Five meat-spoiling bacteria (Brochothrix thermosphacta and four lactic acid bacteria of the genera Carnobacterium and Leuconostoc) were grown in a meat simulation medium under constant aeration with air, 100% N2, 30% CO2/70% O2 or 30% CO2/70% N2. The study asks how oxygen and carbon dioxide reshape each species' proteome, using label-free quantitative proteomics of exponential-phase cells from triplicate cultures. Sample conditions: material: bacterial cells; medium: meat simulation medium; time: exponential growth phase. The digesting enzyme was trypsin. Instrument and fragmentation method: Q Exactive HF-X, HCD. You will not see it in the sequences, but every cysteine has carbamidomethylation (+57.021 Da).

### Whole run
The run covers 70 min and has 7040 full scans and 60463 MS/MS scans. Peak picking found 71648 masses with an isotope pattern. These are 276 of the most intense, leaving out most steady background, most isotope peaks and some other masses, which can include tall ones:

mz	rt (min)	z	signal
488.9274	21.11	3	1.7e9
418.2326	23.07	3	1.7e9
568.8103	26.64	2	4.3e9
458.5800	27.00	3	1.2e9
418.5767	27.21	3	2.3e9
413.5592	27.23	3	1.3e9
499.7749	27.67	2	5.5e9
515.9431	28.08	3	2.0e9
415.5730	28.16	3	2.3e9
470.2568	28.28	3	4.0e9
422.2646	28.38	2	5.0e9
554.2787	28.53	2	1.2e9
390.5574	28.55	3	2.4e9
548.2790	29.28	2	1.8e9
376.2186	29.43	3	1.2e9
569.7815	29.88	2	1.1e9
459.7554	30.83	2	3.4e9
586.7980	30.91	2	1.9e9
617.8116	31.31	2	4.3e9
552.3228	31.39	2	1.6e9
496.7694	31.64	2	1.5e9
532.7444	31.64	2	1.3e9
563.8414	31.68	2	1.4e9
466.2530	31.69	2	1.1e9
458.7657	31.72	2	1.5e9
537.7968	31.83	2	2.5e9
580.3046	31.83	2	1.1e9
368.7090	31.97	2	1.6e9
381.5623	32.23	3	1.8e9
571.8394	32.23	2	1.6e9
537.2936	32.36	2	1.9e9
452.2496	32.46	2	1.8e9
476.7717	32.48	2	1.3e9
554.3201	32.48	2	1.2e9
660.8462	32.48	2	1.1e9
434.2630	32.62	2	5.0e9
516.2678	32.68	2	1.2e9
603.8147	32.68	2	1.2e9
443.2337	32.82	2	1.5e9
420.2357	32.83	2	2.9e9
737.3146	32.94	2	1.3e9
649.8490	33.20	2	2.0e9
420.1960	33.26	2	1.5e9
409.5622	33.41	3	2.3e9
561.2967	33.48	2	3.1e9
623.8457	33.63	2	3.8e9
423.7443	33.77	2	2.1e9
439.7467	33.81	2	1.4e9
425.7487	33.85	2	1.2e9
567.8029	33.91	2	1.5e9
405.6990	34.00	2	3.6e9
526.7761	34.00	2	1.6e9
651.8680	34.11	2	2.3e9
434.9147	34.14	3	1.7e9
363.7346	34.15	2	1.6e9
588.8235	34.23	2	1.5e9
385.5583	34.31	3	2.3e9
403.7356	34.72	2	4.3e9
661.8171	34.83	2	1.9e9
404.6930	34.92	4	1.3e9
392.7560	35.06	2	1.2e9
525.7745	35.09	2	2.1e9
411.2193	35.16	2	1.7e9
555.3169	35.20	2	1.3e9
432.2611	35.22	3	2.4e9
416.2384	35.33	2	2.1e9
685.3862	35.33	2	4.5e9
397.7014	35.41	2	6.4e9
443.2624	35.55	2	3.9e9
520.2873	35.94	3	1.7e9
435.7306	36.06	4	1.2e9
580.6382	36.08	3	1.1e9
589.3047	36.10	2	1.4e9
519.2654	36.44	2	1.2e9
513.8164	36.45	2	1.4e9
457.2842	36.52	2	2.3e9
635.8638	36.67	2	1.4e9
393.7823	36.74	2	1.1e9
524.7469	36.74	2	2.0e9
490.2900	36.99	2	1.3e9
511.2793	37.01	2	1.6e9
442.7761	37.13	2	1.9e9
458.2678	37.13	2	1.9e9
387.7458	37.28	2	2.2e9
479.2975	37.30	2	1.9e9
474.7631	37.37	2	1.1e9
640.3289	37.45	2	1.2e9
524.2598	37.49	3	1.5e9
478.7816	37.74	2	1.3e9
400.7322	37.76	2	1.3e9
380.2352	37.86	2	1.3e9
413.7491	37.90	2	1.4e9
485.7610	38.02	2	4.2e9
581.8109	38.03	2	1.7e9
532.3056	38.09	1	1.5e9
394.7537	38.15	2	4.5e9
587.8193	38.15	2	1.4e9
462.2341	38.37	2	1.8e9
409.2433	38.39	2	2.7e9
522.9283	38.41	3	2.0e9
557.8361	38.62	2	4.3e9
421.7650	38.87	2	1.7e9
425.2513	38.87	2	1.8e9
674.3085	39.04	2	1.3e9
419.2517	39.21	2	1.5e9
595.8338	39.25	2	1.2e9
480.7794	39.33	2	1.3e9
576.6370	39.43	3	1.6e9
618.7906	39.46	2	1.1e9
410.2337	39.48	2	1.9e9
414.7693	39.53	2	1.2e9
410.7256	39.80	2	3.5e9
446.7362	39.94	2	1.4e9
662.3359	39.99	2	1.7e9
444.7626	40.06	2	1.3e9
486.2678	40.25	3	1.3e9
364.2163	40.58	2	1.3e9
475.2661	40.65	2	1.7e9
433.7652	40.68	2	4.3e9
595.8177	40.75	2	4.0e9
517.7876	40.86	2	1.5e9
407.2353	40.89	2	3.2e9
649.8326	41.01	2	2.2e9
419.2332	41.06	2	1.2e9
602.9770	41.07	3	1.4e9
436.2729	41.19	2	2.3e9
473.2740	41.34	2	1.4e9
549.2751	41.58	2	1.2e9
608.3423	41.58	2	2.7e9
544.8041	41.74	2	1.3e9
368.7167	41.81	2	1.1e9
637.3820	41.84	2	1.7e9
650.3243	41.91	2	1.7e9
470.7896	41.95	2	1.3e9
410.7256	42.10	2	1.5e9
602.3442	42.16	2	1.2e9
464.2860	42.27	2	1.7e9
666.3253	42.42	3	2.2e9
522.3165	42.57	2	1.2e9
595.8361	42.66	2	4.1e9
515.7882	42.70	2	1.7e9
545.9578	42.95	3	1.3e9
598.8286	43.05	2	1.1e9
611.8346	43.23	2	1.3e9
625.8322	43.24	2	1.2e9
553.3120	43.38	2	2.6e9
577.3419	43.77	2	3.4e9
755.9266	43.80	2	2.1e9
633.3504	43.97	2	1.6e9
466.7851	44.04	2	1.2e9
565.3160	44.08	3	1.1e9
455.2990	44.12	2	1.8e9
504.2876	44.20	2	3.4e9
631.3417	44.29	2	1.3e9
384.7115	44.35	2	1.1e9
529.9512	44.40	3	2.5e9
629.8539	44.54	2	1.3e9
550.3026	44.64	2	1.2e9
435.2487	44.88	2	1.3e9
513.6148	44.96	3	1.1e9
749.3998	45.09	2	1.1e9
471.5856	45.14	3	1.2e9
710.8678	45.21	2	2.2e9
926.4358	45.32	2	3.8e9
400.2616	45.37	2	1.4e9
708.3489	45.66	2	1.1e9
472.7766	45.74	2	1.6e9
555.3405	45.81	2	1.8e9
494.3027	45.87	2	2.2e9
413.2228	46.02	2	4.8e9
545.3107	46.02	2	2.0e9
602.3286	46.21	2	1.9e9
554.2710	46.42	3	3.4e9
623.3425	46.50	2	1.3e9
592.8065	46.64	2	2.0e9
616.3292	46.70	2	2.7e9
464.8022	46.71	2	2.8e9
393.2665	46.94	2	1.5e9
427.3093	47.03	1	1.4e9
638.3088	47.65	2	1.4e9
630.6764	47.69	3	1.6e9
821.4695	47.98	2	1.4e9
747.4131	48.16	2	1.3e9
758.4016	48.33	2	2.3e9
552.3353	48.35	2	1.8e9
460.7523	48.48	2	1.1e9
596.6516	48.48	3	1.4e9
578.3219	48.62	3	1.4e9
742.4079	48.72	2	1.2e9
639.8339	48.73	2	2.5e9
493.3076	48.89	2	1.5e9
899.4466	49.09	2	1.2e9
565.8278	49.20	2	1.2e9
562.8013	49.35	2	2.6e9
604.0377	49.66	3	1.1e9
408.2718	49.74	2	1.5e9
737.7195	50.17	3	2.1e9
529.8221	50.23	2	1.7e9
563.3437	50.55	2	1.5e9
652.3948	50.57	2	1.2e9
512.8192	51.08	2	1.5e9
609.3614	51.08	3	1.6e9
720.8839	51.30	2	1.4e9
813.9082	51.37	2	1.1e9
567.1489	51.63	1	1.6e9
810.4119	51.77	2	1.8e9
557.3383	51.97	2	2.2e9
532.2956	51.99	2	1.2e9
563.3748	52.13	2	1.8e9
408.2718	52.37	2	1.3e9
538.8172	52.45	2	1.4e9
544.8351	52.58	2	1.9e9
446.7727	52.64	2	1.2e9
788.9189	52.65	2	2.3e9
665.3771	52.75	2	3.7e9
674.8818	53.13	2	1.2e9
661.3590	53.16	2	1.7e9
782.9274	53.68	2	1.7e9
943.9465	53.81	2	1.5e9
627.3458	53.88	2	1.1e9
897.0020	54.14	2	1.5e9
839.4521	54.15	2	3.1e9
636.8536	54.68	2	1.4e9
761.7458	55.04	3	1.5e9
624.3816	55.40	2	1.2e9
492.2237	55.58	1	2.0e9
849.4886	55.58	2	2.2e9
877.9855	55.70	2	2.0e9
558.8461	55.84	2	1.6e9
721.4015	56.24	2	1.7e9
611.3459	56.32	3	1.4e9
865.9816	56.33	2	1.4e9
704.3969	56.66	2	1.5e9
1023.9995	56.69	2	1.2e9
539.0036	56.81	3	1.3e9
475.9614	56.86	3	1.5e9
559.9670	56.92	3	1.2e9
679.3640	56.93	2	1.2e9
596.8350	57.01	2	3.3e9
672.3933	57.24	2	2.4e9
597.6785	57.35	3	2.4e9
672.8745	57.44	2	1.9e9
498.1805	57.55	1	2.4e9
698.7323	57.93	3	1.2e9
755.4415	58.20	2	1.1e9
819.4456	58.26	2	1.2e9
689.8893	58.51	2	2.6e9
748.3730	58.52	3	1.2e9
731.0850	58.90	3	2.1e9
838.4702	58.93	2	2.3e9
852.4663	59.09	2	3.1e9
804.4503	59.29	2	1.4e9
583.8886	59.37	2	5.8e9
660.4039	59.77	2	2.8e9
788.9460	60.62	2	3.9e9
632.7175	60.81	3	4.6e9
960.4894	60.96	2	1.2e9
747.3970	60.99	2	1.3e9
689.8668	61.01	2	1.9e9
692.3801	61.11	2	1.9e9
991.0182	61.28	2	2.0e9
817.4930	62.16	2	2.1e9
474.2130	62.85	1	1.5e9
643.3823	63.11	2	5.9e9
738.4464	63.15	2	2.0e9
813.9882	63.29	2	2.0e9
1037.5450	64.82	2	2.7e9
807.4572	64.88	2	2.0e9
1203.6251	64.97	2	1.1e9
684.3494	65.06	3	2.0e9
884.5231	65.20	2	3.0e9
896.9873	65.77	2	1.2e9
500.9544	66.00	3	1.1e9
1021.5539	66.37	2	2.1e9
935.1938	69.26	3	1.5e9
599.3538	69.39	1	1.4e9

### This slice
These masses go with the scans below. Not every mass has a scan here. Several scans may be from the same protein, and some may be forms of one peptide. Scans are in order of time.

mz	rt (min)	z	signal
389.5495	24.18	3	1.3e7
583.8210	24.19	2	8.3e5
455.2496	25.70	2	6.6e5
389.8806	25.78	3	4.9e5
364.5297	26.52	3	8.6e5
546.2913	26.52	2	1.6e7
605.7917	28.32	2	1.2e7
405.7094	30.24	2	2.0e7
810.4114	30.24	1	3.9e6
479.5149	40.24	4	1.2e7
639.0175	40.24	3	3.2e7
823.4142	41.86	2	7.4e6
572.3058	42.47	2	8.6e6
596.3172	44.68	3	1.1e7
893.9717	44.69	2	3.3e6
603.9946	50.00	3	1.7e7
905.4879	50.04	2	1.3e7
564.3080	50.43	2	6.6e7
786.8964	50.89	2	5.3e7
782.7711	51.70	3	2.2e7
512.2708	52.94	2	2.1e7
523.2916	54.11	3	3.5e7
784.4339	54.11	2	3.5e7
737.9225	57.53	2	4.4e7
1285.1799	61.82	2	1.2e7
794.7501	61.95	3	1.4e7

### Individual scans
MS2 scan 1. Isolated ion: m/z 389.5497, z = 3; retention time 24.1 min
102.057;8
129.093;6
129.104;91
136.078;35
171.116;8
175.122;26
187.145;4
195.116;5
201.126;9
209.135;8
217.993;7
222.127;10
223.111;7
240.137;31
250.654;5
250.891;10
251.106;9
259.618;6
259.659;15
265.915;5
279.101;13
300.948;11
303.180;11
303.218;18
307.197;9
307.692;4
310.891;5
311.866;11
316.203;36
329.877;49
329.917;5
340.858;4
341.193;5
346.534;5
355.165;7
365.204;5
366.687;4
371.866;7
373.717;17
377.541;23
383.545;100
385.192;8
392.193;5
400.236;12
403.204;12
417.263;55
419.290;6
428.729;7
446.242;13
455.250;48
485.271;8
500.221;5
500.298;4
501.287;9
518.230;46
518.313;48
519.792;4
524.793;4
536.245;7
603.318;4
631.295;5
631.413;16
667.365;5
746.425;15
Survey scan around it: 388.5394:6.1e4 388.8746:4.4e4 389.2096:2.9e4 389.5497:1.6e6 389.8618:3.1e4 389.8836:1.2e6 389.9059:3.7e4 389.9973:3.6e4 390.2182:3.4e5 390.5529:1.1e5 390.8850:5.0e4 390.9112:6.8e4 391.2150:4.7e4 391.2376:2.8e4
Fragment ions: 175.12 (y1 +R), 303.22 (y2 +K), 417.26 (y3 +N), 209.14 (y3++), 518.31 (y4 +T), 259.66 (y4++), 316.20 (y5++ +L), 746.43 (y6 +D), 373.72 (y6++), 455.25 (y7++ +Y), 346.53 (y8+++ +K), 536.25 (b4), 400.24 (y3-NH3), 500.30 (y4-H2O), 501.29 (y4-NH3), 250.65 (y4-H2O++), 307.20 (y5-H2O++), 307.69 (y5-NH3++), 365.20 (y6-NH3++), 446.24 (y7-H2O++), 240.14 (b2-H2O), 403.20 (b3-H2O), 518.23 (b4-H2O), 259.62 (b4-H2O++), 366.69 (b6-H2O++), 102.06 (a1), 383.55 (precursor-H2O+++), 251.11 (YD-CO internal), 279.10 (YD internal), 136.08 (Y immonium)
Call: EKYDLTNKR (firm)

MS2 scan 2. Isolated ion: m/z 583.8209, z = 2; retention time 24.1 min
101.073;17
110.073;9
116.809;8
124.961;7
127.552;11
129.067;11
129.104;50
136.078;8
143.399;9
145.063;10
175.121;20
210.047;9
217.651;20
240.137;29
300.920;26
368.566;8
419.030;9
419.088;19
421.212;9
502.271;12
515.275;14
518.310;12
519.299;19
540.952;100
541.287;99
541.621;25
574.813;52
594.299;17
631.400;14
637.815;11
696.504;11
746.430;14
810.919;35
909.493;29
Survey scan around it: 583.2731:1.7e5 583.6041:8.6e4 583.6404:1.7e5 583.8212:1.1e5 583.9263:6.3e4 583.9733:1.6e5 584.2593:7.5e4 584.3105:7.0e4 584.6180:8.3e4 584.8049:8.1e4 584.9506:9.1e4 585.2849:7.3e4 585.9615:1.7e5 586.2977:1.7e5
The same neutral mass as scan 1, in a different charge state and at about the same time. The peaks in common include scan 1's y1, y4 and y6.
Fragment ions: 175.12 (y1 +R), 518.31 (y4 +TNK), 631.40 (y5 +L), 746.43 (y6 +D), 909.49 (y7 +Y), 519.30 (y8++ +K), 421.21 (b3 +EKY), 240.14 (b2-H2O), 574.81 (precursor-H2O++), 136.08 (Y immonium)
Call: EKYDLTNKR (firm)

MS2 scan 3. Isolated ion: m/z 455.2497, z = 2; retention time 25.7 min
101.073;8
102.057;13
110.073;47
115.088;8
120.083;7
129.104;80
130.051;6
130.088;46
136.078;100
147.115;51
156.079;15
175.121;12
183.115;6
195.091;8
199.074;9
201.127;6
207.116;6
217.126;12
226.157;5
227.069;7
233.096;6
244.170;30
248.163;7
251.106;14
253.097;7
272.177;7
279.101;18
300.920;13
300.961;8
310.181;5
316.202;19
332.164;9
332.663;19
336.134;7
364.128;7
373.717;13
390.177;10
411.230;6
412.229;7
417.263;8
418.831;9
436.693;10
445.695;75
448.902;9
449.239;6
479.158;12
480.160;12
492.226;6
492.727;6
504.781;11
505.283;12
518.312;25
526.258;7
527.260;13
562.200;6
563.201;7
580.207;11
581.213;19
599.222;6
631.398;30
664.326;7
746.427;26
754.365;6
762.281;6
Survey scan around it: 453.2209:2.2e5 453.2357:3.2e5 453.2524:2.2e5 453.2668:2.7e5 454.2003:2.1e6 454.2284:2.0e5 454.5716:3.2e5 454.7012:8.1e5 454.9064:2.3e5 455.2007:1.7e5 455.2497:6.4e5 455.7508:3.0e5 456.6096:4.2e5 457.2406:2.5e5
Relative to scan 2, this peptide measures about 257.14 Da lighter. Recurring here: scan 2's y1, y4, y5 and y6.
Fragment ions: 175.12 (y1 +R), 417.26 (y3 +NK), 518.31 (y4 +T), 631.40 (y5 +L), 316.20 (y5++), 746.43 (y6 +D), 373.72 (y6++), 279.10 (b2 +YD), 251.11 (a2), 136.08 (Y immonium)
Call: YDLTNKR (fair)

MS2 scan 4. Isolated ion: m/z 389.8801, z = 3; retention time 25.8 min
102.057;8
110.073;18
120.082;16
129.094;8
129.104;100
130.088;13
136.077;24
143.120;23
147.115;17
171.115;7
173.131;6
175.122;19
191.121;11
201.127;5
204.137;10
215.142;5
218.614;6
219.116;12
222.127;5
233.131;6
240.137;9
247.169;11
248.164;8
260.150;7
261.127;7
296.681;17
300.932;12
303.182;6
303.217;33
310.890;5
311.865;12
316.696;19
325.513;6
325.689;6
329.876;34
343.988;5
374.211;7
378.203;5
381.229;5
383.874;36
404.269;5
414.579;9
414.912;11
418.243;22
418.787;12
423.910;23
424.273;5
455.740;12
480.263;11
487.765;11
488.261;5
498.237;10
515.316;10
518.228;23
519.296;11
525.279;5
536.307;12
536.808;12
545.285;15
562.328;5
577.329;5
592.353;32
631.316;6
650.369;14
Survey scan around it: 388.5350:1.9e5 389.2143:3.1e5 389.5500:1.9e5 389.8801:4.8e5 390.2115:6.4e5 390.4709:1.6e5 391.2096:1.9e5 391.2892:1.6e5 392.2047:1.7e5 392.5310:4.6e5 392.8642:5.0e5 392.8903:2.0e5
Compared with scan 1, this peptide measures about 0.99 Da heavier. The peaks in common include scan 1's y1 and y2. Shifted by that mass, divided by the ion's charge: that scan's y3 to 418.24, y4 to 519.30, y4++ to 260.15, y5++ to 316.70, y6++ to 374.21.
Fragment ions: 175.12 (y1 +R), 303.22 (y2 +K), 418.24 (y3 +N[Deamidated]), 519.30 (y4 +T), 260.15 (y4++), 316.70 (y5++ +L), 374.21 (y6++ +D), 455.74 (y7++ +Y), 240.14 (b2-H2O), 518.23 (b4-H2O), 631.32 (b5-H2O), 102.06 (a1), 383.87 (precursor-H2O+++), 136.08 (Y immonium)
Call: EKYDLTN[Deamidated]KR (firm)

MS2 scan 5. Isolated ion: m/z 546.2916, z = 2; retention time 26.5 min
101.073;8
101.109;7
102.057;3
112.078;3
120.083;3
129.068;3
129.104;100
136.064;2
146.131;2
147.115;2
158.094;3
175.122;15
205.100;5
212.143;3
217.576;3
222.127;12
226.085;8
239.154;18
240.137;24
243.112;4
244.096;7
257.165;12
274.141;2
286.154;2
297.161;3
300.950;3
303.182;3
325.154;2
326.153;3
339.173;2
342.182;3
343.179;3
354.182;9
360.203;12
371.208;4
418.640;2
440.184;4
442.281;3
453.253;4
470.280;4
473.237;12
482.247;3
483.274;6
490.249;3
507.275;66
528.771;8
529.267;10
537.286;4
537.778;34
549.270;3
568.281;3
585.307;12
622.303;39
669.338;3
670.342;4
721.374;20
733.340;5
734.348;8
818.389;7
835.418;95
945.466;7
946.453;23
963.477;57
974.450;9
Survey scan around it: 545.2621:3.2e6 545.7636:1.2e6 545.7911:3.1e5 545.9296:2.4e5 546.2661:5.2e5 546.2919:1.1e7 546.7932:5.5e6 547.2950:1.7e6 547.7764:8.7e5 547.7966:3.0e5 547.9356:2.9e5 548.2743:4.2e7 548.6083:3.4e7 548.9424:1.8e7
Fragment ions: 175.12 (y1 +R), 303.18 (y2 +Q), 360.20 (y3 +G), 507.28 (y4 +F), 622.30 (y5 +D), 721.37 (y6 +V), 835.42 (y7 +N), 963.48 (y8 +Q), 482.25 (y8++), 257.17 (b2 +KQ), 371.21 (b3 +N), 470.28 (b4 +V), 585.31 (b5 +D), 158.09 (y1-NH3), 286.15 (y2-NH3), 343.18 (y3-NH3), 490.25 (y4-NH3), 818.39 (y7-NH3), 945.47 (y8-H2O), 946.45 (y8-NH3), 473.24 (y8-H2O++), 239.15 (b2-H2O), 240.14 (b2-NH3), 354.18 (b3-NH3), 453.25 (b4-NH3), 568.28 (b5-NH3), 101.11 (a1), 442.28 (a4), 537.29 (precursor-H2O++), 537.78 (precursor-NH3++), 205.10 (FG internal), 243.11 (QN internal), 342.18 (QNV internal), 101.07 (Q immonium), 120.08 (F immonium)
Call: KQNVDFGQR (firm)

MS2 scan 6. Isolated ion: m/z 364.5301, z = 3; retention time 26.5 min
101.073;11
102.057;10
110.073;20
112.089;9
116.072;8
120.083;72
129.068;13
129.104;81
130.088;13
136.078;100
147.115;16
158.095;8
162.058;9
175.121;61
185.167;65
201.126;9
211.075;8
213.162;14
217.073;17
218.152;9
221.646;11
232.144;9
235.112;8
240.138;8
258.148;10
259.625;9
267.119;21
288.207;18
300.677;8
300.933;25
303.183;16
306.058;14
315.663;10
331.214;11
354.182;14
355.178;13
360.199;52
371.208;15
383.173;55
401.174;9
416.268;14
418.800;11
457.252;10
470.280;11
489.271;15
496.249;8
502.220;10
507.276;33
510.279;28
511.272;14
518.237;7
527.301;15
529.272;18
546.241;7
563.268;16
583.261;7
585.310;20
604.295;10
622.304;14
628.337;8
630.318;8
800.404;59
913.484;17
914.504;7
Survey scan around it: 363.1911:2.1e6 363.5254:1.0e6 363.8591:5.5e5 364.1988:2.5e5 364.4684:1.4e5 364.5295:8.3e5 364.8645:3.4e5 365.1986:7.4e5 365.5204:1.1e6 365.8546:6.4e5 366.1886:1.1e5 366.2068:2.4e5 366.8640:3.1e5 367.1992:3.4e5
The same neutral mass as scan 5, at another charge and at about the same time. The peaks in common include scan 5's b3, b4, b5, y1, y2, y3, y4 and y5.
Fragment ions: 175.12 (y1 +R), 303.18 (y2 +Q), 360.20 (y3 +G), 507.28 (y4 +F), 622.30 (y5 +D), 371.21 (b3 +KQN), 470.28 (b4 +V), 585.31 (b5 +D), 158.10 (y1-NH3), 604.30 (y5-H2O), 240.14 (b2-NH3), 354.18 (b3-NH3), 101.07 (Q immonium), 112.09 (R-NH3 immonium), 120.08 (F immonium)
Call: KQNVDFGQR (firm)

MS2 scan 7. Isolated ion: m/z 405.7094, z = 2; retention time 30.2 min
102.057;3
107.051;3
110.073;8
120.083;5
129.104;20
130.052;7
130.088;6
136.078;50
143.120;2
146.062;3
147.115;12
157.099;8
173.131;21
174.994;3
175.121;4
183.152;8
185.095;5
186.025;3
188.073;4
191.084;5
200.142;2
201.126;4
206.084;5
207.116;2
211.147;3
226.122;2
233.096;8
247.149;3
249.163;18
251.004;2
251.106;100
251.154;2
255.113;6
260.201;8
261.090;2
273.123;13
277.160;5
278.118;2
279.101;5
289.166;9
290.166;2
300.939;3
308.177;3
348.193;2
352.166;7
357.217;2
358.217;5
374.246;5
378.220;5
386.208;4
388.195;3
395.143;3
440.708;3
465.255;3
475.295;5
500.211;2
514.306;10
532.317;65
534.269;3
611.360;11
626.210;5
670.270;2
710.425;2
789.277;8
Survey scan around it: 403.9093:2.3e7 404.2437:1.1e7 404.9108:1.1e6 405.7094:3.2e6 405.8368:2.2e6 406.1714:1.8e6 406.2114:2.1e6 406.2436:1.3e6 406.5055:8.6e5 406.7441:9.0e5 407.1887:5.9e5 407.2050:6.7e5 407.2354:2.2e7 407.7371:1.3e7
Fragment ions: 147.12 (y1 +K), 260.20 (y2 +L), 374.25 (y3 +N), 475.30 (y4 +T), 532.32 (y5 +G), 348.19 (y6++ +Y), 279.10 (b2 +DY), 129.10 (y1-H2O), 130.09 (y1-NH3), 357.22 (y3-NH3), 514.31 (y5-H2O), 261.09 (b2-H2O), 251.11 (a2), 255.11 (GTN-H2O internal), 273.12 (GTN internal), 386.21 (GTNL internal), 136.08 (Y immonium)
Call: DYGTNLK (firm)

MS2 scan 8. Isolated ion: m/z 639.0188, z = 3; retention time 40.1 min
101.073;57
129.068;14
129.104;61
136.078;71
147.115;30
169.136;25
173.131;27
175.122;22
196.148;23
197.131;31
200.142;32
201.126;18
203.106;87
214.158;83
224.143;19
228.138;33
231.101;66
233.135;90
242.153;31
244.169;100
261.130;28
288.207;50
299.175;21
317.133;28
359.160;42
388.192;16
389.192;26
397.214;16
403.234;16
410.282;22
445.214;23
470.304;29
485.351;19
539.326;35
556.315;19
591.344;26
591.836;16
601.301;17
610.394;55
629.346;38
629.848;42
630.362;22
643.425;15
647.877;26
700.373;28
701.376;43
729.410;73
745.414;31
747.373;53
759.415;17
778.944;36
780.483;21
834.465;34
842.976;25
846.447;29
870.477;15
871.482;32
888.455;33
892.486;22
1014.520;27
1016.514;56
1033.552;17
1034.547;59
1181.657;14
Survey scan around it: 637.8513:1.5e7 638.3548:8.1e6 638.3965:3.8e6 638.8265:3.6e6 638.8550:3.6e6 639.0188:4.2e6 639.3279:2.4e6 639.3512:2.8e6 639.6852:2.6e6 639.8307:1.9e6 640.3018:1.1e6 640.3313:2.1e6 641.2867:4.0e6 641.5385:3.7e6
Fragment ions: 147.12 (y1 +K), 485.35 (y4 +PLK), 643.43 (y6 +GT), 780.48 (y7 +H), 1181.66 (y10 +NTW), 647.88 (y11++ +I), 729.41 (y12++ +Y), 778.94 (y13++ +V), 842.98 (y14++ +Q), 231.10 (b2 +TE), 359.16 (b3 +Q), 129.10 (y1-H2O), 834.47 (y14-NH3++), 203.11 (a2), 101.07 (Q immonium), 136.08 (Y immonium)
Call: TEQVYINTWHGTPLKK (firm)
Probable co-eluting peptide: M[Oxidation]IQEENLDIR, 2+, precursor 638.82. Ions: 175.12 (y1), 261.13 (b2), 288.21 (y2), 389.19 (b3), 403.23 (y3), 630.36 (y5), 759.42 (y6), 888.46 (y7), 1016.51 (y8)

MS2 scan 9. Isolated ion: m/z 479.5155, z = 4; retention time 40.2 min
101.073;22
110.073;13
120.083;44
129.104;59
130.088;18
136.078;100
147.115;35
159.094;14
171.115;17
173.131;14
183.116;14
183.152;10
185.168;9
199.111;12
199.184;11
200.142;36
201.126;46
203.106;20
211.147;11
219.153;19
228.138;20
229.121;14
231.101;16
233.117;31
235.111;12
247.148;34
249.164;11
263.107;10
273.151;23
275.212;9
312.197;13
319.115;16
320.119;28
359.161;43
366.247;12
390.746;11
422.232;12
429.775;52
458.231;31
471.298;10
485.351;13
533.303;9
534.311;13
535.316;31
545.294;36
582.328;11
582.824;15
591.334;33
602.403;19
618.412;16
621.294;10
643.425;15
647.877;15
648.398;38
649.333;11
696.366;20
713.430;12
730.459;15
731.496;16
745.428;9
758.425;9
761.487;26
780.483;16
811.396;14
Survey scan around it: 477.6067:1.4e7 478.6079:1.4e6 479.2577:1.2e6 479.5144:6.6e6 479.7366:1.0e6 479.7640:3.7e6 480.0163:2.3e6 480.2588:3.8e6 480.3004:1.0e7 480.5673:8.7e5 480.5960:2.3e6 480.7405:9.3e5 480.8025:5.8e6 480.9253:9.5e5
Same neutral mass as scan 8, in a different charge state and at about the same time. Recurring here: that scan's b2, b3, y1, y4, y6, y7 and y11++.
Fragment ions: 147.12 (y1 +K), 275.21 (y2 +K), 485.35 (y4 +PL), 643.43 (y6 +GT), 780.48 (y7 +H), 390.75 (y7++), 534.31 (y9++ +TW), 591.33 (y10++ +N), 647.88 (y11++ +I), 231.10 (b2 +TE), 359.16 (b3 +Q), 458.23 (b4 +V), 621.29 (b5 +Y), 129.10 (y1-H2O), 130.09 (y1-NH3), 582.33 (y10-H2O++), 582.82 (y10-NH3++), 203.11 (a2), 101.07 (Q immonium), 110.07 (H immonium), 136.08 (Y immonium), 159.09 (W immonium)
Call: TEQVYINTWHGTPLKK (firm)
Probable co-eluting peptide: TPLIISSTK, 2+, precursor 480.30. Ions: 199.11 (b2), 312.20 (b3), 422.23 (y4), 535.32 (y5), 648.40 (y6), 761.49 (y7)

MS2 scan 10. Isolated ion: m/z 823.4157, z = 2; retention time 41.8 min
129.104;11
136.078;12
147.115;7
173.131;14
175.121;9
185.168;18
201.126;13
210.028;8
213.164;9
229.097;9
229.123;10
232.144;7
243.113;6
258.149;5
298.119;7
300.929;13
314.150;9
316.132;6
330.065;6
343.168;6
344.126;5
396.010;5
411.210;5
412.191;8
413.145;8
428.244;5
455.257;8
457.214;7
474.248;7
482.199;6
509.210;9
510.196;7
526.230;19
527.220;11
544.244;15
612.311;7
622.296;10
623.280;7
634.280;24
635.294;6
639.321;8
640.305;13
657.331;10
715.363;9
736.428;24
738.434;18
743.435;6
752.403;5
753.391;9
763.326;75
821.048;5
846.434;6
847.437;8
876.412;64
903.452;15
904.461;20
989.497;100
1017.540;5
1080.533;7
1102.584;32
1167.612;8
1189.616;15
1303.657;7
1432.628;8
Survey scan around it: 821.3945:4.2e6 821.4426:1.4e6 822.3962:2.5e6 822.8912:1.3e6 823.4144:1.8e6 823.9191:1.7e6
Fragment ions: 175.12 (y1 +R), 232.14 (y2 +G), 474.25 (y4 +NQ), 634.28 (y5 +C), 763.33 (y6 +E), 876.41 (y7 +I), 989.50 (y8 +L), 1102.58 (y9 +I), 1189.62 (y10 +S), 1303.66 (y11 +N), 229.12 (b2 +ID), 343.17 (b3 +N), 457.21 (b4 +N), 544.24 (b5 +S), 657.33 (b6 +I), 526.23 (b5-H2O), 527.22 (b5-NH3), 639.32 (b6-H2O), 640.31 (b6-NH3), 752.40 (b7-H2O), 753.39 (b7-NH3), 201.13 (a2), 229.10 (NN internal), 243.11 (NQ internal), 298.12 (NNS-H2O internal), 316.13 (NNS internal), 344.13 (DNN internal)
Call: IDNNSILIECNQGR (firm)

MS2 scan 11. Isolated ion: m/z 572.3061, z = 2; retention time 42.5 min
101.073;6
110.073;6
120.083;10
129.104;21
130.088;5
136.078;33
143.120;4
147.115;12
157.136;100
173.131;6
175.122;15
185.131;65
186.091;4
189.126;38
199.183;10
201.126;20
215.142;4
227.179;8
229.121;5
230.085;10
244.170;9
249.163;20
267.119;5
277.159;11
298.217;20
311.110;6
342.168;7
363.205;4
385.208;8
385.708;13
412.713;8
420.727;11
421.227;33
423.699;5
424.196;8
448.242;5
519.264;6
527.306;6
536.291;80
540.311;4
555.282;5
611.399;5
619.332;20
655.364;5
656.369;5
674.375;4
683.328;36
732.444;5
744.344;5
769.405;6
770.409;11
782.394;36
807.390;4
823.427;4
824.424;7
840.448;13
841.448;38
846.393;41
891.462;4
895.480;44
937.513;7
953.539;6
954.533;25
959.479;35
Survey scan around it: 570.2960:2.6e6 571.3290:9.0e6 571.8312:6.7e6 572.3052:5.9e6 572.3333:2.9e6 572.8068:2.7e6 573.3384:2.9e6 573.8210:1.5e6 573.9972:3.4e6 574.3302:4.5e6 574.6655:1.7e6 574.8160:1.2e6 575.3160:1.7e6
Fragment ions: 175.12 (y1 +R), 536.29 (y4 +PTY), 683.33 (y5 +M[Oxidation]), 342.17 (y5++), 846.39 (y6 +Y), 423.70 (y6++), 959.48 (y7 +L), 185.13 (b2 +AI), 298.22 (b3 +L), 421.23 (y3-H2O), 519.26 (y4-NH3), 619.33 (y5-CH4SO), 782.39 (y6-CH4SO), 895.48 (y7-CH4SO), 157.14 (a2), 199.18 (IL-CO internal), 227.18 (IL internal), 249.16 (LY-CO internal), 277.16 (LY internal), 311.11 (YM[Oxidation] internal), 424.20 (LYM[Oxidation] internal), 136.08 (Y immonium)
Call: AILYM[Oxidation]PTYR (firm)

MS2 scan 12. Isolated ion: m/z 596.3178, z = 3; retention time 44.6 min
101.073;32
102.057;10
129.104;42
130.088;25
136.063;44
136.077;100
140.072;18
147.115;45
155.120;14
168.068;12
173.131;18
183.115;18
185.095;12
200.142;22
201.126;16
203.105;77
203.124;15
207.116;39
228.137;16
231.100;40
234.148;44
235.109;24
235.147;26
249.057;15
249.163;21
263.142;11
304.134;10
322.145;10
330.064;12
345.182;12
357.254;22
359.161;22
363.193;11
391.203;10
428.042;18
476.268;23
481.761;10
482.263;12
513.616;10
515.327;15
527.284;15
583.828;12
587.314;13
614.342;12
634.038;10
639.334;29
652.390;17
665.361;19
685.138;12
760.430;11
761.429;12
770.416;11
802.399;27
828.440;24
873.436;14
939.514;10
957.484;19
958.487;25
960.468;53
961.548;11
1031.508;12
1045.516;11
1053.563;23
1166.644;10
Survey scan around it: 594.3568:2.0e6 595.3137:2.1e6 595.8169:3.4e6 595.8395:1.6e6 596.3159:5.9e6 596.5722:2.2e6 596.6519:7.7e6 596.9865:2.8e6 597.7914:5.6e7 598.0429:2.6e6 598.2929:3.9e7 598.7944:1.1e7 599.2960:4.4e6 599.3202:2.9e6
Against scan 9, this peptide measures about 128.10 Da lighter. Recurring here: scan 9's b2, b3 and y1. Moved by the same mass, divided by the ion's charge: that scan's y4 to 357.25 (y3 here), y6 to 515.33 (y5 here), y7 to 652.39 (y6 here), y10++ to 527.28 (y9++ here), y11++ to 583.83 (y10++ here).
Fragment ions: 147.12 (y1 +K), 357.25 (y3 +PL), 515.33 (y5 +GT), 652.39 (y6 +H), 939.51 (y8 +TW), 1053.56 (y9 +N), 527.28 (y9++), 1166.64 (y10 +I), 583.83 (y10++), 665.36 (y11++ +Y), 231.10 (b2 +TE), 359.16 (b3 +Q), 129.10 (y1-H2O), 130.09 (y1-NH3), 249.16 (y5-H2O++), 770.42 (y13-NH3++), 203.11 (a2), 391.20 (QVY internal), 101.07 (Q immonium), 102.06 (E immonium), 136.08 (Y immonium)
Call: TEQVYINTWHGTPLK (firm)

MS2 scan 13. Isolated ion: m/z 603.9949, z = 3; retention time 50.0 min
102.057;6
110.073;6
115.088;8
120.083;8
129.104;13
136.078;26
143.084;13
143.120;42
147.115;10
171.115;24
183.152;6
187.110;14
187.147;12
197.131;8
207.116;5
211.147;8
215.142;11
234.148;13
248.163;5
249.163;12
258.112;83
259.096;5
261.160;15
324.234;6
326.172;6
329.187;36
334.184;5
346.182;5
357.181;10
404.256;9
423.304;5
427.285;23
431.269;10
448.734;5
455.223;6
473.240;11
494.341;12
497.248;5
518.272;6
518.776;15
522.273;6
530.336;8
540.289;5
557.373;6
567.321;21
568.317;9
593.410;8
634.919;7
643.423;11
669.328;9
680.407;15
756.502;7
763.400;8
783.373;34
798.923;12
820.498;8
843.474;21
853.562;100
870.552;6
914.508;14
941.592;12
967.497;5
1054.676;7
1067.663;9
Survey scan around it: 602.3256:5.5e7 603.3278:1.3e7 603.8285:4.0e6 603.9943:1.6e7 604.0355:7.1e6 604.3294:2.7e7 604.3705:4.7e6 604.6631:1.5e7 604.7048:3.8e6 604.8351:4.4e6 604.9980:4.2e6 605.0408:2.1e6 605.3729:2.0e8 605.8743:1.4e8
Fragment ions: 147.12 (y1 +K), 234.15 (y2 +S), 404.26 (y4 +GI), 567.32 (y5 +Y), 680.41 (y6 +I), 843.47 (y7 +Y), 914.51 (y8 +A), 540.29 (b5), 669.33 (b6 +E), 783.37 (b7 +N), 448.73 (b8++ +L), 967.50 (b9 +A), 129.10 (y1-H2O), 522.27 (b5-H2O), 357.18 (ENL internal), 497.25 (YIYG internal), 102.06 (E immonium), 110.07 (H immonium), 136.08 (Y immonium)
Call: HTISTENLAYIYGISK (firm)
Probable co-eluting peptide: AVEELTLIAGQKPVITK, 3+, precursor 604.04. Ions: 171.12 (b2), 248.16 (y2), 557.37 (y5), 870.55 (y8), 941.59 (y9), 1054.68 (y10)

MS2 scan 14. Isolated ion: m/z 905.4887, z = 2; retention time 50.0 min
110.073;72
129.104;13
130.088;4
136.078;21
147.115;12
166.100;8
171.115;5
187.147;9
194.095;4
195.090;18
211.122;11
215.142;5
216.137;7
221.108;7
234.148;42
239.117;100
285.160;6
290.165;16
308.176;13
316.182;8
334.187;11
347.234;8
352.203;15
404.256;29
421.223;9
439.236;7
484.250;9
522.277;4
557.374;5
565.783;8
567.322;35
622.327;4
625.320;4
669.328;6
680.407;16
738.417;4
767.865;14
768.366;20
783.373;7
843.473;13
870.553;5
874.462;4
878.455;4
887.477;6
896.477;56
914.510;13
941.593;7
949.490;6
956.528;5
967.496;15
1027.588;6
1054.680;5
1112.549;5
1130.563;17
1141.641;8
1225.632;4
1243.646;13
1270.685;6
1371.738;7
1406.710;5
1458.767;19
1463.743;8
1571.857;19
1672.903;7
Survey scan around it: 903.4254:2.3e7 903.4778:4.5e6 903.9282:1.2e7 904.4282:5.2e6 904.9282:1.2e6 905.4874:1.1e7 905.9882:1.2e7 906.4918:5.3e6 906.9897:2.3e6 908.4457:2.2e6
Same neutral mass as scan 13, in a different charge state and at about the same time. The peaks in common include scan 13's b9, y1, y2, y4, y5, y6, y7 and y8.
Fragment ions: 147.12 (y1 +K), 234.15 (y2 +S), 347.23 (y3 +I), 404.26 (y4 +G), 567.32 (y5 +Y), 680.41 (y6 +I), 843.47 (y7 +Y), 914.51 (y8 +A), 1027.59 (y9 +L), 1141.64 (y10 +N), 1270.69 (y11 +E), 1371.74 (y12 +T), 1458.77 (y13 +S), 1571.86 (y14 +I), 1672.90 (y15 +T), 239.12 (b2 +HT), 352.20 (b3 +I), 439.24 (b4 +S), 669.33 (b6 +TE), 783.37 (b7 +N), 967.50 (b9 +LA), 484.25 (b9++), 1130.56 (b10 +Y), 565.78 (b10++), 1243.65 (b11 +I), 622.33 (b11++), 1406.71 (b12 +Y), 1463.74 (b13 +G), 129.10 (y1-H2O), 130.09 (y1-NH3), 216.14 (y2-H2O), 221.11 (b2-H2O), 421.22 (b4-H2O), 522.28 (b5-H2O), 878.46 (b8-H2O), 949.49 (b9-H2O), 1112.55 (b10-H2O), 1225.63 (b11-H2O), 211.12 (a2), 896.48 (precursor-H2O++), 187.15 (TI-CO internal), 215.14 (TI internal), 110.07 (H immonium), 136.08 (Y immonium)
Call: HTISTENLAYIYGISK (firm)
Probable co-eluting peptide: AVEELTLIAGQKPVITK, 2+, precursor 905.55. Ions: 171.12 (b2), 557.37 (y5), 870.55 (y8), 941.59 (y9), 1054.68 (y10)

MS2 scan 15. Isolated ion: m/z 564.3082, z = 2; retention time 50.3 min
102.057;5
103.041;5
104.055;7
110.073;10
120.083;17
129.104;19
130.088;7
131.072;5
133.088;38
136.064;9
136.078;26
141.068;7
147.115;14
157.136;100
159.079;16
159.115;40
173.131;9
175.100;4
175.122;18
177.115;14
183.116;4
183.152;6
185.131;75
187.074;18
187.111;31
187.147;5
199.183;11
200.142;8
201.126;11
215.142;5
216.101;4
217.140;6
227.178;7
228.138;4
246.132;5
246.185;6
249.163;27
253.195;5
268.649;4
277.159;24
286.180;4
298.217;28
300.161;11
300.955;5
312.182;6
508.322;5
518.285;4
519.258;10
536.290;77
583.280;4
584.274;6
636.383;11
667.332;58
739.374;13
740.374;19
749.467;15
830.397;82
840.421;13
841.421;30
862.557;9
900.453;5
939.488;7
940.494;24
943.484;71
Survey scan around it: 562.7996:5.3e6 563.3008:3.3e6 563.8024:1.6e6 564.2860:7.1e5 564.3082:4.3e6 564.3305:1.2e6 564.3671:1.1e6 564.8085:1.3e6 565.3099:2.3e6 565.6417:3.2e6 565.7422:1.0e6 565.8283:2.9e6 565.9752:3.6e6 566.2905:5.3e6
Relative to scan 11, this peptide measures about 16.00 Da lighter. Shared peaks include that scan's b2, b3, y1 and y4. Moved by the same mass: scan 11's y5 to 667.33, y6 to 830.40, y7 to 943.48.
Fragment ions: 175.12 (y1 +R), 536.29 (y4 +PTY), 268.65 (y4++), 667.33 (y5 +M), 830.40 (y6 +Y), 943.48 (y7 +L), 185.13 (b2 +AI), 298.22 (b3 +L), 518.29 (y4-H2O), 519.26 (y4-NH3), 157.14 (a2), 199.18 (IL-CO internal), 227.18 (IL internal), 249.16 (LY-CO internal), 277.16 (LY internal), 104.06 (M immonium), 136.08 (Y immonium)
Call: AILYMPTYR (firm)

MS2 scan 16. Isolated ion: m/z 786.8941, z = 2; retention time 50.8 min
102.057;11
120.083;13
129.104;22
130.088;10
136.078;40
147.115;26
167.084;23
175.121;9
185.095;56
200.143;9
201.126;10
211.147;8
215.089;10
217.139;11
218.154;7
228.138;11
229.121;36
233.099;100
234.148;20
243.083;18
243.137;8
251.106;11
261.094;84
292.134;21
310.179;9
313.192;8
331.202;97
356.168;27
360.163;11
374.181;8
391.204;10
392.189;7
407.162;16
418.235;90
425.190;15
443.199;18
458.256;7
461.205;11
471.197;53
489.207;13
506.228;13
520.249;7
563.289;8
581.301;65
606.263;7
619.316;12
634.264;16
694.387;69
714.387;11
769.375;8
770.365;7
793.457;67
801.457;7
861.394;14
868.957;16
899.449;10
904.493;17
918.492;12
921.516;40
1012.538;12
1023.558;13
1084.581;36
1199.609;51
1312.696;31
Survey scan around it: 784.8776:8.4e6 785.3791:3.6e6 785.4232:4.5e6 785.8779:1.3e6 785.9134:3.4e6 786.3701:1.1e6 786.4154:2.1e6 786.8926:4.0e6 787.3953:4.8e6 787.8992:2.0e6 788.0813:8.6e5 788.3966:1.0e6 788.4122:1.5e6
Fragment ions: 147.12 (y1 +K), 234.15 (y2 +S), 331.20 (y3 +P), 418.24 (y4 +S), 581.30 (y5 +Y), 694.39 (y6 +I), 793.46 (y7 +V), 921.52 (y8 +Q), 1084.58 (y9 +Y), 1199.61 (y10 +D), 1312.70 (y11 +L), 261.09 (b2 +EM), 374.18 (b3 +L), 489.21 (b4 +D), 129.10 (y1-H2O), 130.09 (y1-NH3), 313.19 (y3-H2O), 563.29 (y5-H2O), 904.49 (y8-NH3), 243.08 (b2-H2O), 356.17 (b3-H2O), 471.20 (b4-H2O), 634.26 (b5-H2O), 861.39 (b7-H2O), 102.06 (a1), 233.10 (a2), 167.08 (SP-H2O internal), 185.10 (SP internal), 200.14 (QV-CO internal), 201.13 (LD-CO internal), 228.14 (QV internal), 229.12 (LD internal), 251.11 (YS internal), 292.13 (YQ internal), 360.16 (MLD internal), 391.20 (YQV internal), 392.19 (LDY internal), 407.16 (DYQ internal), 506.23 (DYQV internal), 520.25 (LDYQ internal), 136.08 (Y immonium)
Call: EMLDYQVIYSPSK (firm)

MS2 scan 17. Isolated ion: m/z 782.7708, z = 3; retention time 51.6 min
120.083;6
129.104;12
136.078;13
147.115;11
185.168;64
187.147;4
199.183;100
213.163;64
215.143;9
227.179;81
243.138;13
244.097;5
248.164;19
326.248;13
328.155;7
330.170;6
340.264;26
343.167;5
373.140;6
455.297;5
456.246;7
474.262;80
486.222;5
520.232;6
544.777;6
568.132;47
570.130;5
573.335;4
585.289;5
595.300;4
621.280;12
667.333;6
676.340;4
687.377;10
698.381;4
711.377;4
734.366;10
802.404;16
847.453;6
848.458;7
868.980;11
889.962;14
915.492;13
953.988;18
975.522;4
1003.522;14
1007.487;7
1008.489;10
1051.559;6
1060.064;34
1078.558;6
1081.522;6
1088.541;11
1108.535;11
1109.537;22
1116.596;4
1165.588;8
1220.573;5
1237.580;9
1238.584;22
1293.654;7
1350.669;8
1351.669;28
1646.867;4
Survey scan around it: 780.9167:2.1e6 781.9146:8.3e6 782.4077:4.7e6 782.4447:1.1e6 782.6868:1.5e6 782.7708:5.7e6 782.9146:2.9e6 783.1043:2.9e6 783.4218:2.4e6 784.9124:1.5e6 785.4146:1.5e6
Fragment ions: 147.12 (y1 +K), 248.16 (y2 +T), 474.26 (y4 +PE), 573.34 (y5 +V), 687.38 (y6 +N), 802.40 (y7 +D), 915.49 (y8 +L), 1078.56 (y9 +Y), 1165.59 (y10 +S), 1293.65 (y11 +Q), 711.38 (y12++ +K), 953.99 (y16++), 1003.52 (y17++ +V), 1060.06 (y18++ +L), 227.18 (b2 +II), 340.26 (b3 +L), 129.10 (y1-H2O), 1051.56 (y18-NH3++), 199.18 (a2), 185.17 (LV-CO internal), 213.16 (LV internal), 215.14 (EL-CO internal), 243.14 (EL internal), 244.10 (NE internal), 326.25 (ILV internal), 328.16 (PET internal), 343.17 (VNE internal), 373.14 (NEE internal), 136.08 (Y immonium)
Call: IILVNEELKQSYLDNVPETK as its M+1 isotope (firm)

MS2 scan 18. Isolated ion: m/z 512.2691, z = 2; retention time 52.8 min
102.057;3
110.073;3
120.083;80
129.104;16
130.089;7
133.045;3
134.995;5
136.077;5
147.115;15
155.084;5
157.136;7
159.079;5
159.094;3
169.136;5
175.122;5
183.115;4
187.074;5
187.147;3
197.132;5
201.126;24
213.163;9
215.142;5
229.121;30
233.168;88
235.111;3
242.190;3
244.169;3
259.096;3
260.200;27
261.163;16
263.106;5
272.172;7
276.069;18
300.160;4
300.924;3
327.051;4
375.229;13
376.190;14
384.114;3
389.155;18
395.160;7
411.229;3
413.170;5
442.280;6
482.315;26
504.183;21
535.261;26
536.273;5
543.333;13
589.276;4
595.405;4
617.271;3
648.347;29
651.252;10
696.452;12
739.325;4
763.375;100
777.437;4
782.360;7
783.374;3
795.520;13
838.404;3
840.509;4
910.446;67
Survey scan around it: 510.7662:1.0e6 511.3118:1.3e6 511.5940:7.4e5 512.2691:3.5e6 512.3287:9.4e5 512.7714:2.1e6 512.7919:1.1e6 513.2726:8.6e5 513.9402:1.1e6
Fragment ions: 147.12 (y1 +K), 260.20 (y2 +L), 375.23 (y3 +D), 535.26 (y4 +C), 648.35 (y5 +I), 763.38 (y6 +D), 910.45 (y7 +F), 261.16 (b2 +IF), 376.19 (b3 +D), 129.10 (y1-H2O), 130.09 (y1-NH3), 242.19 (y2-H2O), 233.17 (a2), 201.13 (DI-CO internal), 229.12 (DI internal), 235.11 (FD-CO internal), 263.11 (FD internal), 276.07 (CD internal), 389.16 (DIC internal), 504.18 (DICD internal), 120.08 (F immonium), 133.05 (C(cam) immonium)
Call: IFDICDLK (firm)

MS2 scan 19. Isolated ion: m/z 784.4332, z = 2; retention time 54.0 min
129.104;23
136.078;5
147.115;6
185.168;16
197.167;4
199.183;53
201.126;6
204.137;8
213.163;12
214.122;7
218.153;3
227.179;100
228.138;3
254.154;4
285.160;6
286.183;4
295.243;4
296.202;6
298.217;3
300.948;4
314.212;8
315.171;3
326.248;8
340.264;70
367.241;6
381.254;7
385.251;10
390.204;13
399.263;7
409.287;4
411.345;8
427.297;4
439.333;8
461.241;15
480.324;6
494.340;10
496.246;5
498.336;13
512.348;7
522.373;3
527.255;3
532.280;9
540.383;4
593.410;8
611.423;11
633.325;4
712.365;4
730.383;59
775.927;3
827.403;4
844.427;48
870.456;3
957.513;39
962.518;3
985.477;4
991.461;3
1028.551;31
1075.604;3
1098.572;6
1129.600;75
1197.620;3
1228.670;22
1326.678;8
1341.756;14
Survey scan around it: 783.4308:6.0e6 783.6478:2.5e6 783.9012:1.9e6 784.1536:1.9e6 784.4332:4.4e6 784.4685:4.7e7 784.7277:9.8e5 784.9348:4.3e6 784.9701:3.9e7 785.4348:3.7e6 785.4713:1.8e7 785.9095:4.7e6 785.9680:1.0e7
Fragment ions: 147.12 (y1 +K), 496.25 (y4 +GYE), 870.46 (y7 +NFL), 985.48 (y8 +D), 1098.57 (y9 +L), 1326.68 (y11 +EV), 129.10 (y1-H2O), 775.93 (precursor-NH3++), 136.08 (Y immonium)
Call: KIEVLDNFLGYEK (good)
Probable co-eluting peptide: LILVTAINPTAAGEGK, 2+, precursor 784.47. Ions: 204.14 (y2), 227.18 (b2), 340.26 (b3), 390.20 (y4), 439.33 (b4), 461.24 (y5), 532.28 (y6), 540.38 (b5), 611.42 (b6), 633.33 (y7), 730.38 (y8), 844.43 (y9), 957.51 (y10), 1028.55 (y11), 1129.60 (y12), 1228.67 (y13), 1341.76 (y14)

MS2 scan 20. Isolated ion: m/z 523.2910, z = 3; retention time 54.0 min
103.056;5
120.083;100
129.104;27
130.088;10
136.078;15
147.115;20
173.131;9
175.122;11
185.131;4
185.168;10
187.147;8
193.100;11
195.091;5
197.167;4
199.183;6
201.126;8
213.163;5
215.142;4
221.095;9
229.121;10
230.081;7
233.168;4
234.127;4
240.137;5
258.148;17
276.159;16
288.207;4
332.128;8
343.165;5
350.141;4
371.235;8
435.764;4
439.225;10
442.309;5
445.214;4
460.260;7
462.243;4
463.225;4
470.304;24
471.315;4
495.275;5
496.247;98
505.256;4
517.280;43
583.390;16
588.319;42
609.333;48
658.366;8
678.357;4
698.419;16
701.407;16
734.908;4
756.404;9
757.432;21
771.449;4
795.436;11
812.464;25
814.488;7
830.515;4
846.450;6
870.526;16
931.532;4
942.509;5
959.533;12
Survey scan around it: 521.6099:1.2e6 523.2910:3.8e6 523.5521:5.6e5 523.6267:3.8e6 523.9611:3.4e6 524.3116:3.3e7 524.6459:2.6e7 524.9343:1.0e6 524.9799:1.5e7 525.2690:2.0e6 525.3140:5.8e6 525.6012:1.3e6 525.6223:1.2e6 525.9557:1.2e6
Fragment ions: 147.12 (y1 +K), 276.16 (y2 +E), 439.23 (y3 +Y), 496.25 (y4 +G), 609.33 (y5 +L), 756.40 (y6 +F), 371.24 (b3 +KIE), 470.30 (b4 +V), 583.39 (b5 +L), 698.42 (b6 +D), 812.46 (b7 +N), 959.53 (b8 +F), 129.10 (y1-H2O), 130.09 (y1-NH3), 258.15 (y2-H2O), 795.44 (b7-NH3), 942.51 (b8-NH3), 442.31 (a4), 931.53 (a8), 185.17 (VL-CO internal), 193.10 (GY-CO internal), 201.13 (EV-CO internal), 213.16 (VL internal), 221.10 (GY internal), 229.12 (EV internal), 230.08 (DN internal), 332.13 (GYE-H2O internal), 343.17 (LDN internal), 350.14 (GYE internal), 463.23 (LGYE internal), 120.08 (F immonium), 136.08 (Y immonium)
Call: KIEVLDNFLGYEK (firm)

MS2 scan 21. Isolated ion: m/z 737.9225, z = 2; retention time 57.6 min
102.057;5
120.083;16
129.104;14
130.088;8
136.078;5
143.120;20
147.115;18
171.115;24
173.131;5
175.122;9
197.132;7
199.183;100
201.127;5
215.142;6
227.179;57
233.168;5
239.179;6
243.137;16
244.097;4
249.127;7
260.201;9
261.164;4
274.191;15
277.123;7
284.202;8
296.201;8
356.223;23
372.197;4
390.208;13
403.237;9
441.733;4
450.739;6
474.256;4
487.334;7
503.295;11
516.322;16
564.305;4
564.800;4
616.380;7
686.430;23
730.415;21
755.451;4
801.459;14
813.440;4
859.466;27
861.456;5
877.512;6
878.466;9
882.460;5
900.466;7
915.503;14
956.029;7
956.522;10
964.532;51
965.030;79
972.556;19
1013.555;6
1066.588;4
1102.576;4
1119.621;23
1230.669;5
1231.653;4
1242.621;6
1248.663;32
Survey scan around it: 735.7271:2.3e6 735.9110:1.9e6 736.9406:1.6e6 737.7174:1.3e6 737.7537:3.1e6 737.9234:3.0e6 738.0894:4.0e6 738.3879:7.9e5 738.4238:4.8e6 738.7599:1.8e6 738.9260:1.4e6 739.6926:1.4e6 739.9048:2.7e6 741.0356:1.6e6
Fragment ions: 147.12 (y1 +K), 260.20 (y2 +I), 487.33 (y4 +NL), 730.42 (y6 +NE), 972.56 (y8 +LE), 1119.62 (y9 +F), 1248.66 (y10 +E), 227.18 (b2 +II), 356.22 (b3 +E), 503.30 (b4 +F), 616.38 (b5 +L), 859.47 (b7 +EN), 129.10 (y1-H2O), 130.09 (y1-NH3), 199.18 (a2), 372.20 (IEF-H2O internal), 390.21 (IEF internal), 102.06 (E immonium), 120.08 (F immonium)
Call: IIEFLENENLIK (firm)

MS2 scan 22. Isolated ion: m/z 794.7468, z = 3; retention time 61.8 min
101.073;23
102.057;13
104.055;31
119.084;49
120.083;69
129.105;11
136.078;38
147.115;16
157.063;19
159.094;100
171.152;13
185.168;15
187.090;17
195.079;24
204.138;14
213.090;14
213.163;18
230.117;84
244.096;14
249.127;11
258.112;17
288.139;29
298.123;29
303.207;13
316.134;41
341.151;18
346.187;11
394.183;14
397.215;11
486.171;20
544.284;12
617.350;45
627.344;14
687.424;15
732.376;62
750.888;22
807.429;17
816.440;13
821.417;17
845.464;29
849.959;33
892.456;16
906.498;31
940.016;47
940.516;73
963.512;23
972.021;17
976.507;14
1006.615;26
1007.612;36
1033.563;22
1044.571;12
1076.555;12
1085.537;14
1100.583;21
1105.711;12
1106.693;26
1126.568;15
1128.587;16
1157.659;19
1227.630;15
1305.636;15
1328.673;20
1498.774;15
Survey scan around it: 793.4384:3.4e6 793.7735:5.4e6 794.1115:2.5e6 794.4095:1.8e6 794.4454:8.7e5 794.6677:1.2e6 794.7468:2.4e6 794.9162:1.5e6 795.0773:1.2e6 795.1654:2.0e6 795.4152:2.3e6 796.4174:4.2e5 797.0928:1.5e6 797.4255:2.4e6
Fragment ions: 147.12 (y1 +K), 816.44 (y6), 963.51 (y7 +F), 1126.57 (y8 +Y), 1227.63 (y9 +T), 1328.67 (y10 +T), 1498.77 (y12 +GL), 1076.56 (y17++), 230.12 (b2 +TQ), 129.11 (y1-H2O), 213.09 (b2-NH3), 101.07 (Q immonium), 102.06 (E immonium), 120.08 (F immonium), 136.08 (Y immonium)
Call: TQFTYLEGLTTYFYTNYKK as its M+1 isotope (good)

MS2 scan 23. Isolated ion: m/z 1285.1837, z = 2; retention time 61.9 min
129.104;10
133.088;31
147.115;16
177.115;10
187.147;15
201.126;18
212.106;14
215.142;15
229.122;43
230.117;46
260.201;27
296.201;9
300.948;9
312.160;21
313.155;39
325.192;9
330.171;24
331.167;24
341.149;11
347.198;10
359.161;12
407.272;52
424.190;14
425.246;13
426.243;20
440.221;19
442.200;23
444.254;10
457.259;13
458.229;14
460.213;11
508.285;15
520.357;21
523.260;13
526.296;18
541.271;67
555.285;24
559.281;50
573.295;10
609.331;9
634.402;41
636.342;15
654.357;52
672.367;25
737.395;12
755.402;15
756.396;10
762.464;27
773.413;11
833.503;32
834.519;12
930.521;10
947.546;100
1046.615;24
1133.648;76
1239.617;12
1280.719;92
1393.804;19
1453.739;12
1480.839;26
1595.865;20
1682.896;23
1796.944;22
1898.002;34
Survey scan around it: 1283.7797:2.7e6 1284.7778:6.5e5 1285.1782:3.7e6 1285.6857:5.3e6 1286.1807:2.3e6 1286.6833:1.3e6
Fragment ions: 147.12 (y1 +K), 260.20 (y2 +L), 407.27 (y3 +F), 520.36 (y4 +L), 634.40 (y5 +N), 762.46 (y6 +Q), 833.50 (y7 +A), 947.55 (y8 +N), 1046.62 (y9 +V), 1133.65 (y10 +S), 1280.72 (y11 +F), 1393.80 (y12 +I), 1480.84 (y13 +S), 1595.87 (y14 +D), 1682.90 (y15 +S), 1796.94 (y16 +N), 1898.00 (y17 +T), 229.12 (b2 +VE), 330.17 (b3 +T), 458.23 (b4 +Q), 559.28 (b5 +T), 672.37 (b6 +I), 773.41 (b7 +T), 129.10 (y1-H2O), 930.52 (y8-NH3), 312.16 (b3-H2O), 440.22 (b4-H2O), 541.27 (b5-H2O), 654.36 (b6-H2O), 755.40 (b7-H2O), 756.40 (b7-NH3), 201.13 (a2), 187.15 (TI-CO internal), 212.11 (TQ-H2O internal), 215.14 (TI internal), 230.12 (TQ internal), 313.16 (TQT-H2O internal), 331.17 (TQT internal), 341.15 (ETQ-H2O internal), 359.16 (ETQ internal), 444.25 (TQTI internal), 460.21 (ETQT internal)
Call: VETQTITNSDSIFSVNAQNLFLK (firm)

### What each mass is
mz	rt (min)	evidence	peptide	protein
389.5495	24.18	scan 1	EKYDLTNKR	Glycosyl transferase family 1 domain-containing protein (A0A1D2LXV5)
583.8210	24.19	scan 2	EKYDLTNKR	Glycosyl transferase family 1 domain-containing protein (A0A1D2LXV5)
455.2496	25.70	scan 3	YDLTNKR (uncertain)	Glycosyl transferase family 1 domain-containing protein (A0A1D2LXV5), if the peptide is right
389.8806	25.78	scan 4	EKYDLTN[Deamidated]KR	Glycosyl transferase family 1 domain-containing protein (A0A1D2LXV5)
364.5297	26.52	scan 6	KQNVDFGQR	Glycosyl transferase family 1 domain-containing protein (A0A1D2LXV5)
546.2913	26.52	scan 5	KQNVDFGQR	Glycosyl transferase family 1 domain-containing protein (A0A1D2LXV5)
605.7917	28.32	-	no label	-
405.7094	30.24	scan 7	DYGTNLK	Glycosyl transferase family 1 domain-containing protein (A0A1D2LXV5)
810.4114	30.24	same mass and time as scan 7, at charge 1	DYGTNLK	Glycosyl transferase family 1 domain-containing protein (A0A1D2LXV5)
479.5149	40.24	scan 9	TEQVYINTWHGTPLKK	Glycosyl transferase family 1 domain-containing protein (A0A1D2LXV5)
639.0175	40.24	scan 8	TEQVYINTWHGTPLKK	Glycosyl transferase family 1 domain-containing protein (A0A1D2LXV5)
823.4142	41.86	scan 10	IDNNSILIECNQGR	Glycosyl transferase family 1 domain-containing protein (A0A1D2LXV5)
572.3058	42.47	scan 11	AILYM[Oxidation]PTYR	Glycosyl transferase family 1 domain-containing protein (A0A1D2LXV5)
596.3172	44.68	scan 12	TEQVYINTWHGTPLK	Glycosyl transferase family 1 domain-containing protein (A0A1D2LXV5)
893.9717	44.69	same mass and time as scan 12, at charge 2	TEQVYINTWHGTPLK	Glycosyl transferase family 1 domain-containing protein (A0A1D2LXV5)
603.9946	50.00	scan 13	HTISTENLAYIYGISK	Glycosyl transferase family 1 domain-containing protein (A0A1D2LXV5)
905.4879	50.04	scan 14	HTISTENLAYIYGISK	Glycosyl transferase family 1 domain-containing protein (A0A1D2LXV5)
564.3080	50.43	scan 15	AILYMPTYR	Glycosyl transferase family 1 domain-containing protein (A0A1D2LXV5)
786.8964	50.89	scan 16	EMLDYQVIYSPSK	Glycosyl transferase family 1 domain-containing protein (A0A1D2LXV5)
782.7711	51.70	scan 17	IILVNEELKQSYLDNVPETK as its M+1 isotope	Glycosyl transferase family 1 domain-containing protein (A0A1D2LXV5)
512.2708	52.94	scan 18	IFDICDLK	Glycosyl transferase family 1 domain-containing protein (A0A1D2LXV5)
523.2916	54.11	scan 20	KIEVLDNFLGYEK	Glycosyl transferase family 1 domain-containing protein (A0A1D2LXV5)
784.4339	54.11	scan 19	KIEVLDNFLGYEK	Glycosyl transferase family 1 domain-containing protein (A0A1D2LXV5)
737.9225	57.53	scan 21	IIEFLENENLIK	Glycosyl transferase family 1 domain-containing protein (A0A1D2LXV5)
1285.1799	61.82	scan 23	VETQTITNSDSIFSVNAQNLFLK	Glycosyl transferase family 1 domain-containing protein (A0A1D2LXV5)
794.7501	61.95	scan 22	TQFTYLEGLTTYFYTNYKK as its M+1 isotope	Glycosyl transferase family 1 domain-containing protein (A0A1D2LXV5)

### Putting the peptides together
- Scans 1, 2, 4, 5, 6, 7, 8, 9, 10, 11, 12, 13, 14, 15, 16, 17, 18, 19, 20, 21, 22 and 23: 15 peptides of Glycosyl transferase family 1 domain-containing protein (CNY62_04685, A0A1D2LXV5). These scans cover residues 11-19, 29-42, 76-87, 123-138, 208-232, 462-480, 570-602, 614-626, 632-654, 657-664 and 693-708 of its 891 residues. Scan 3 may belong here too.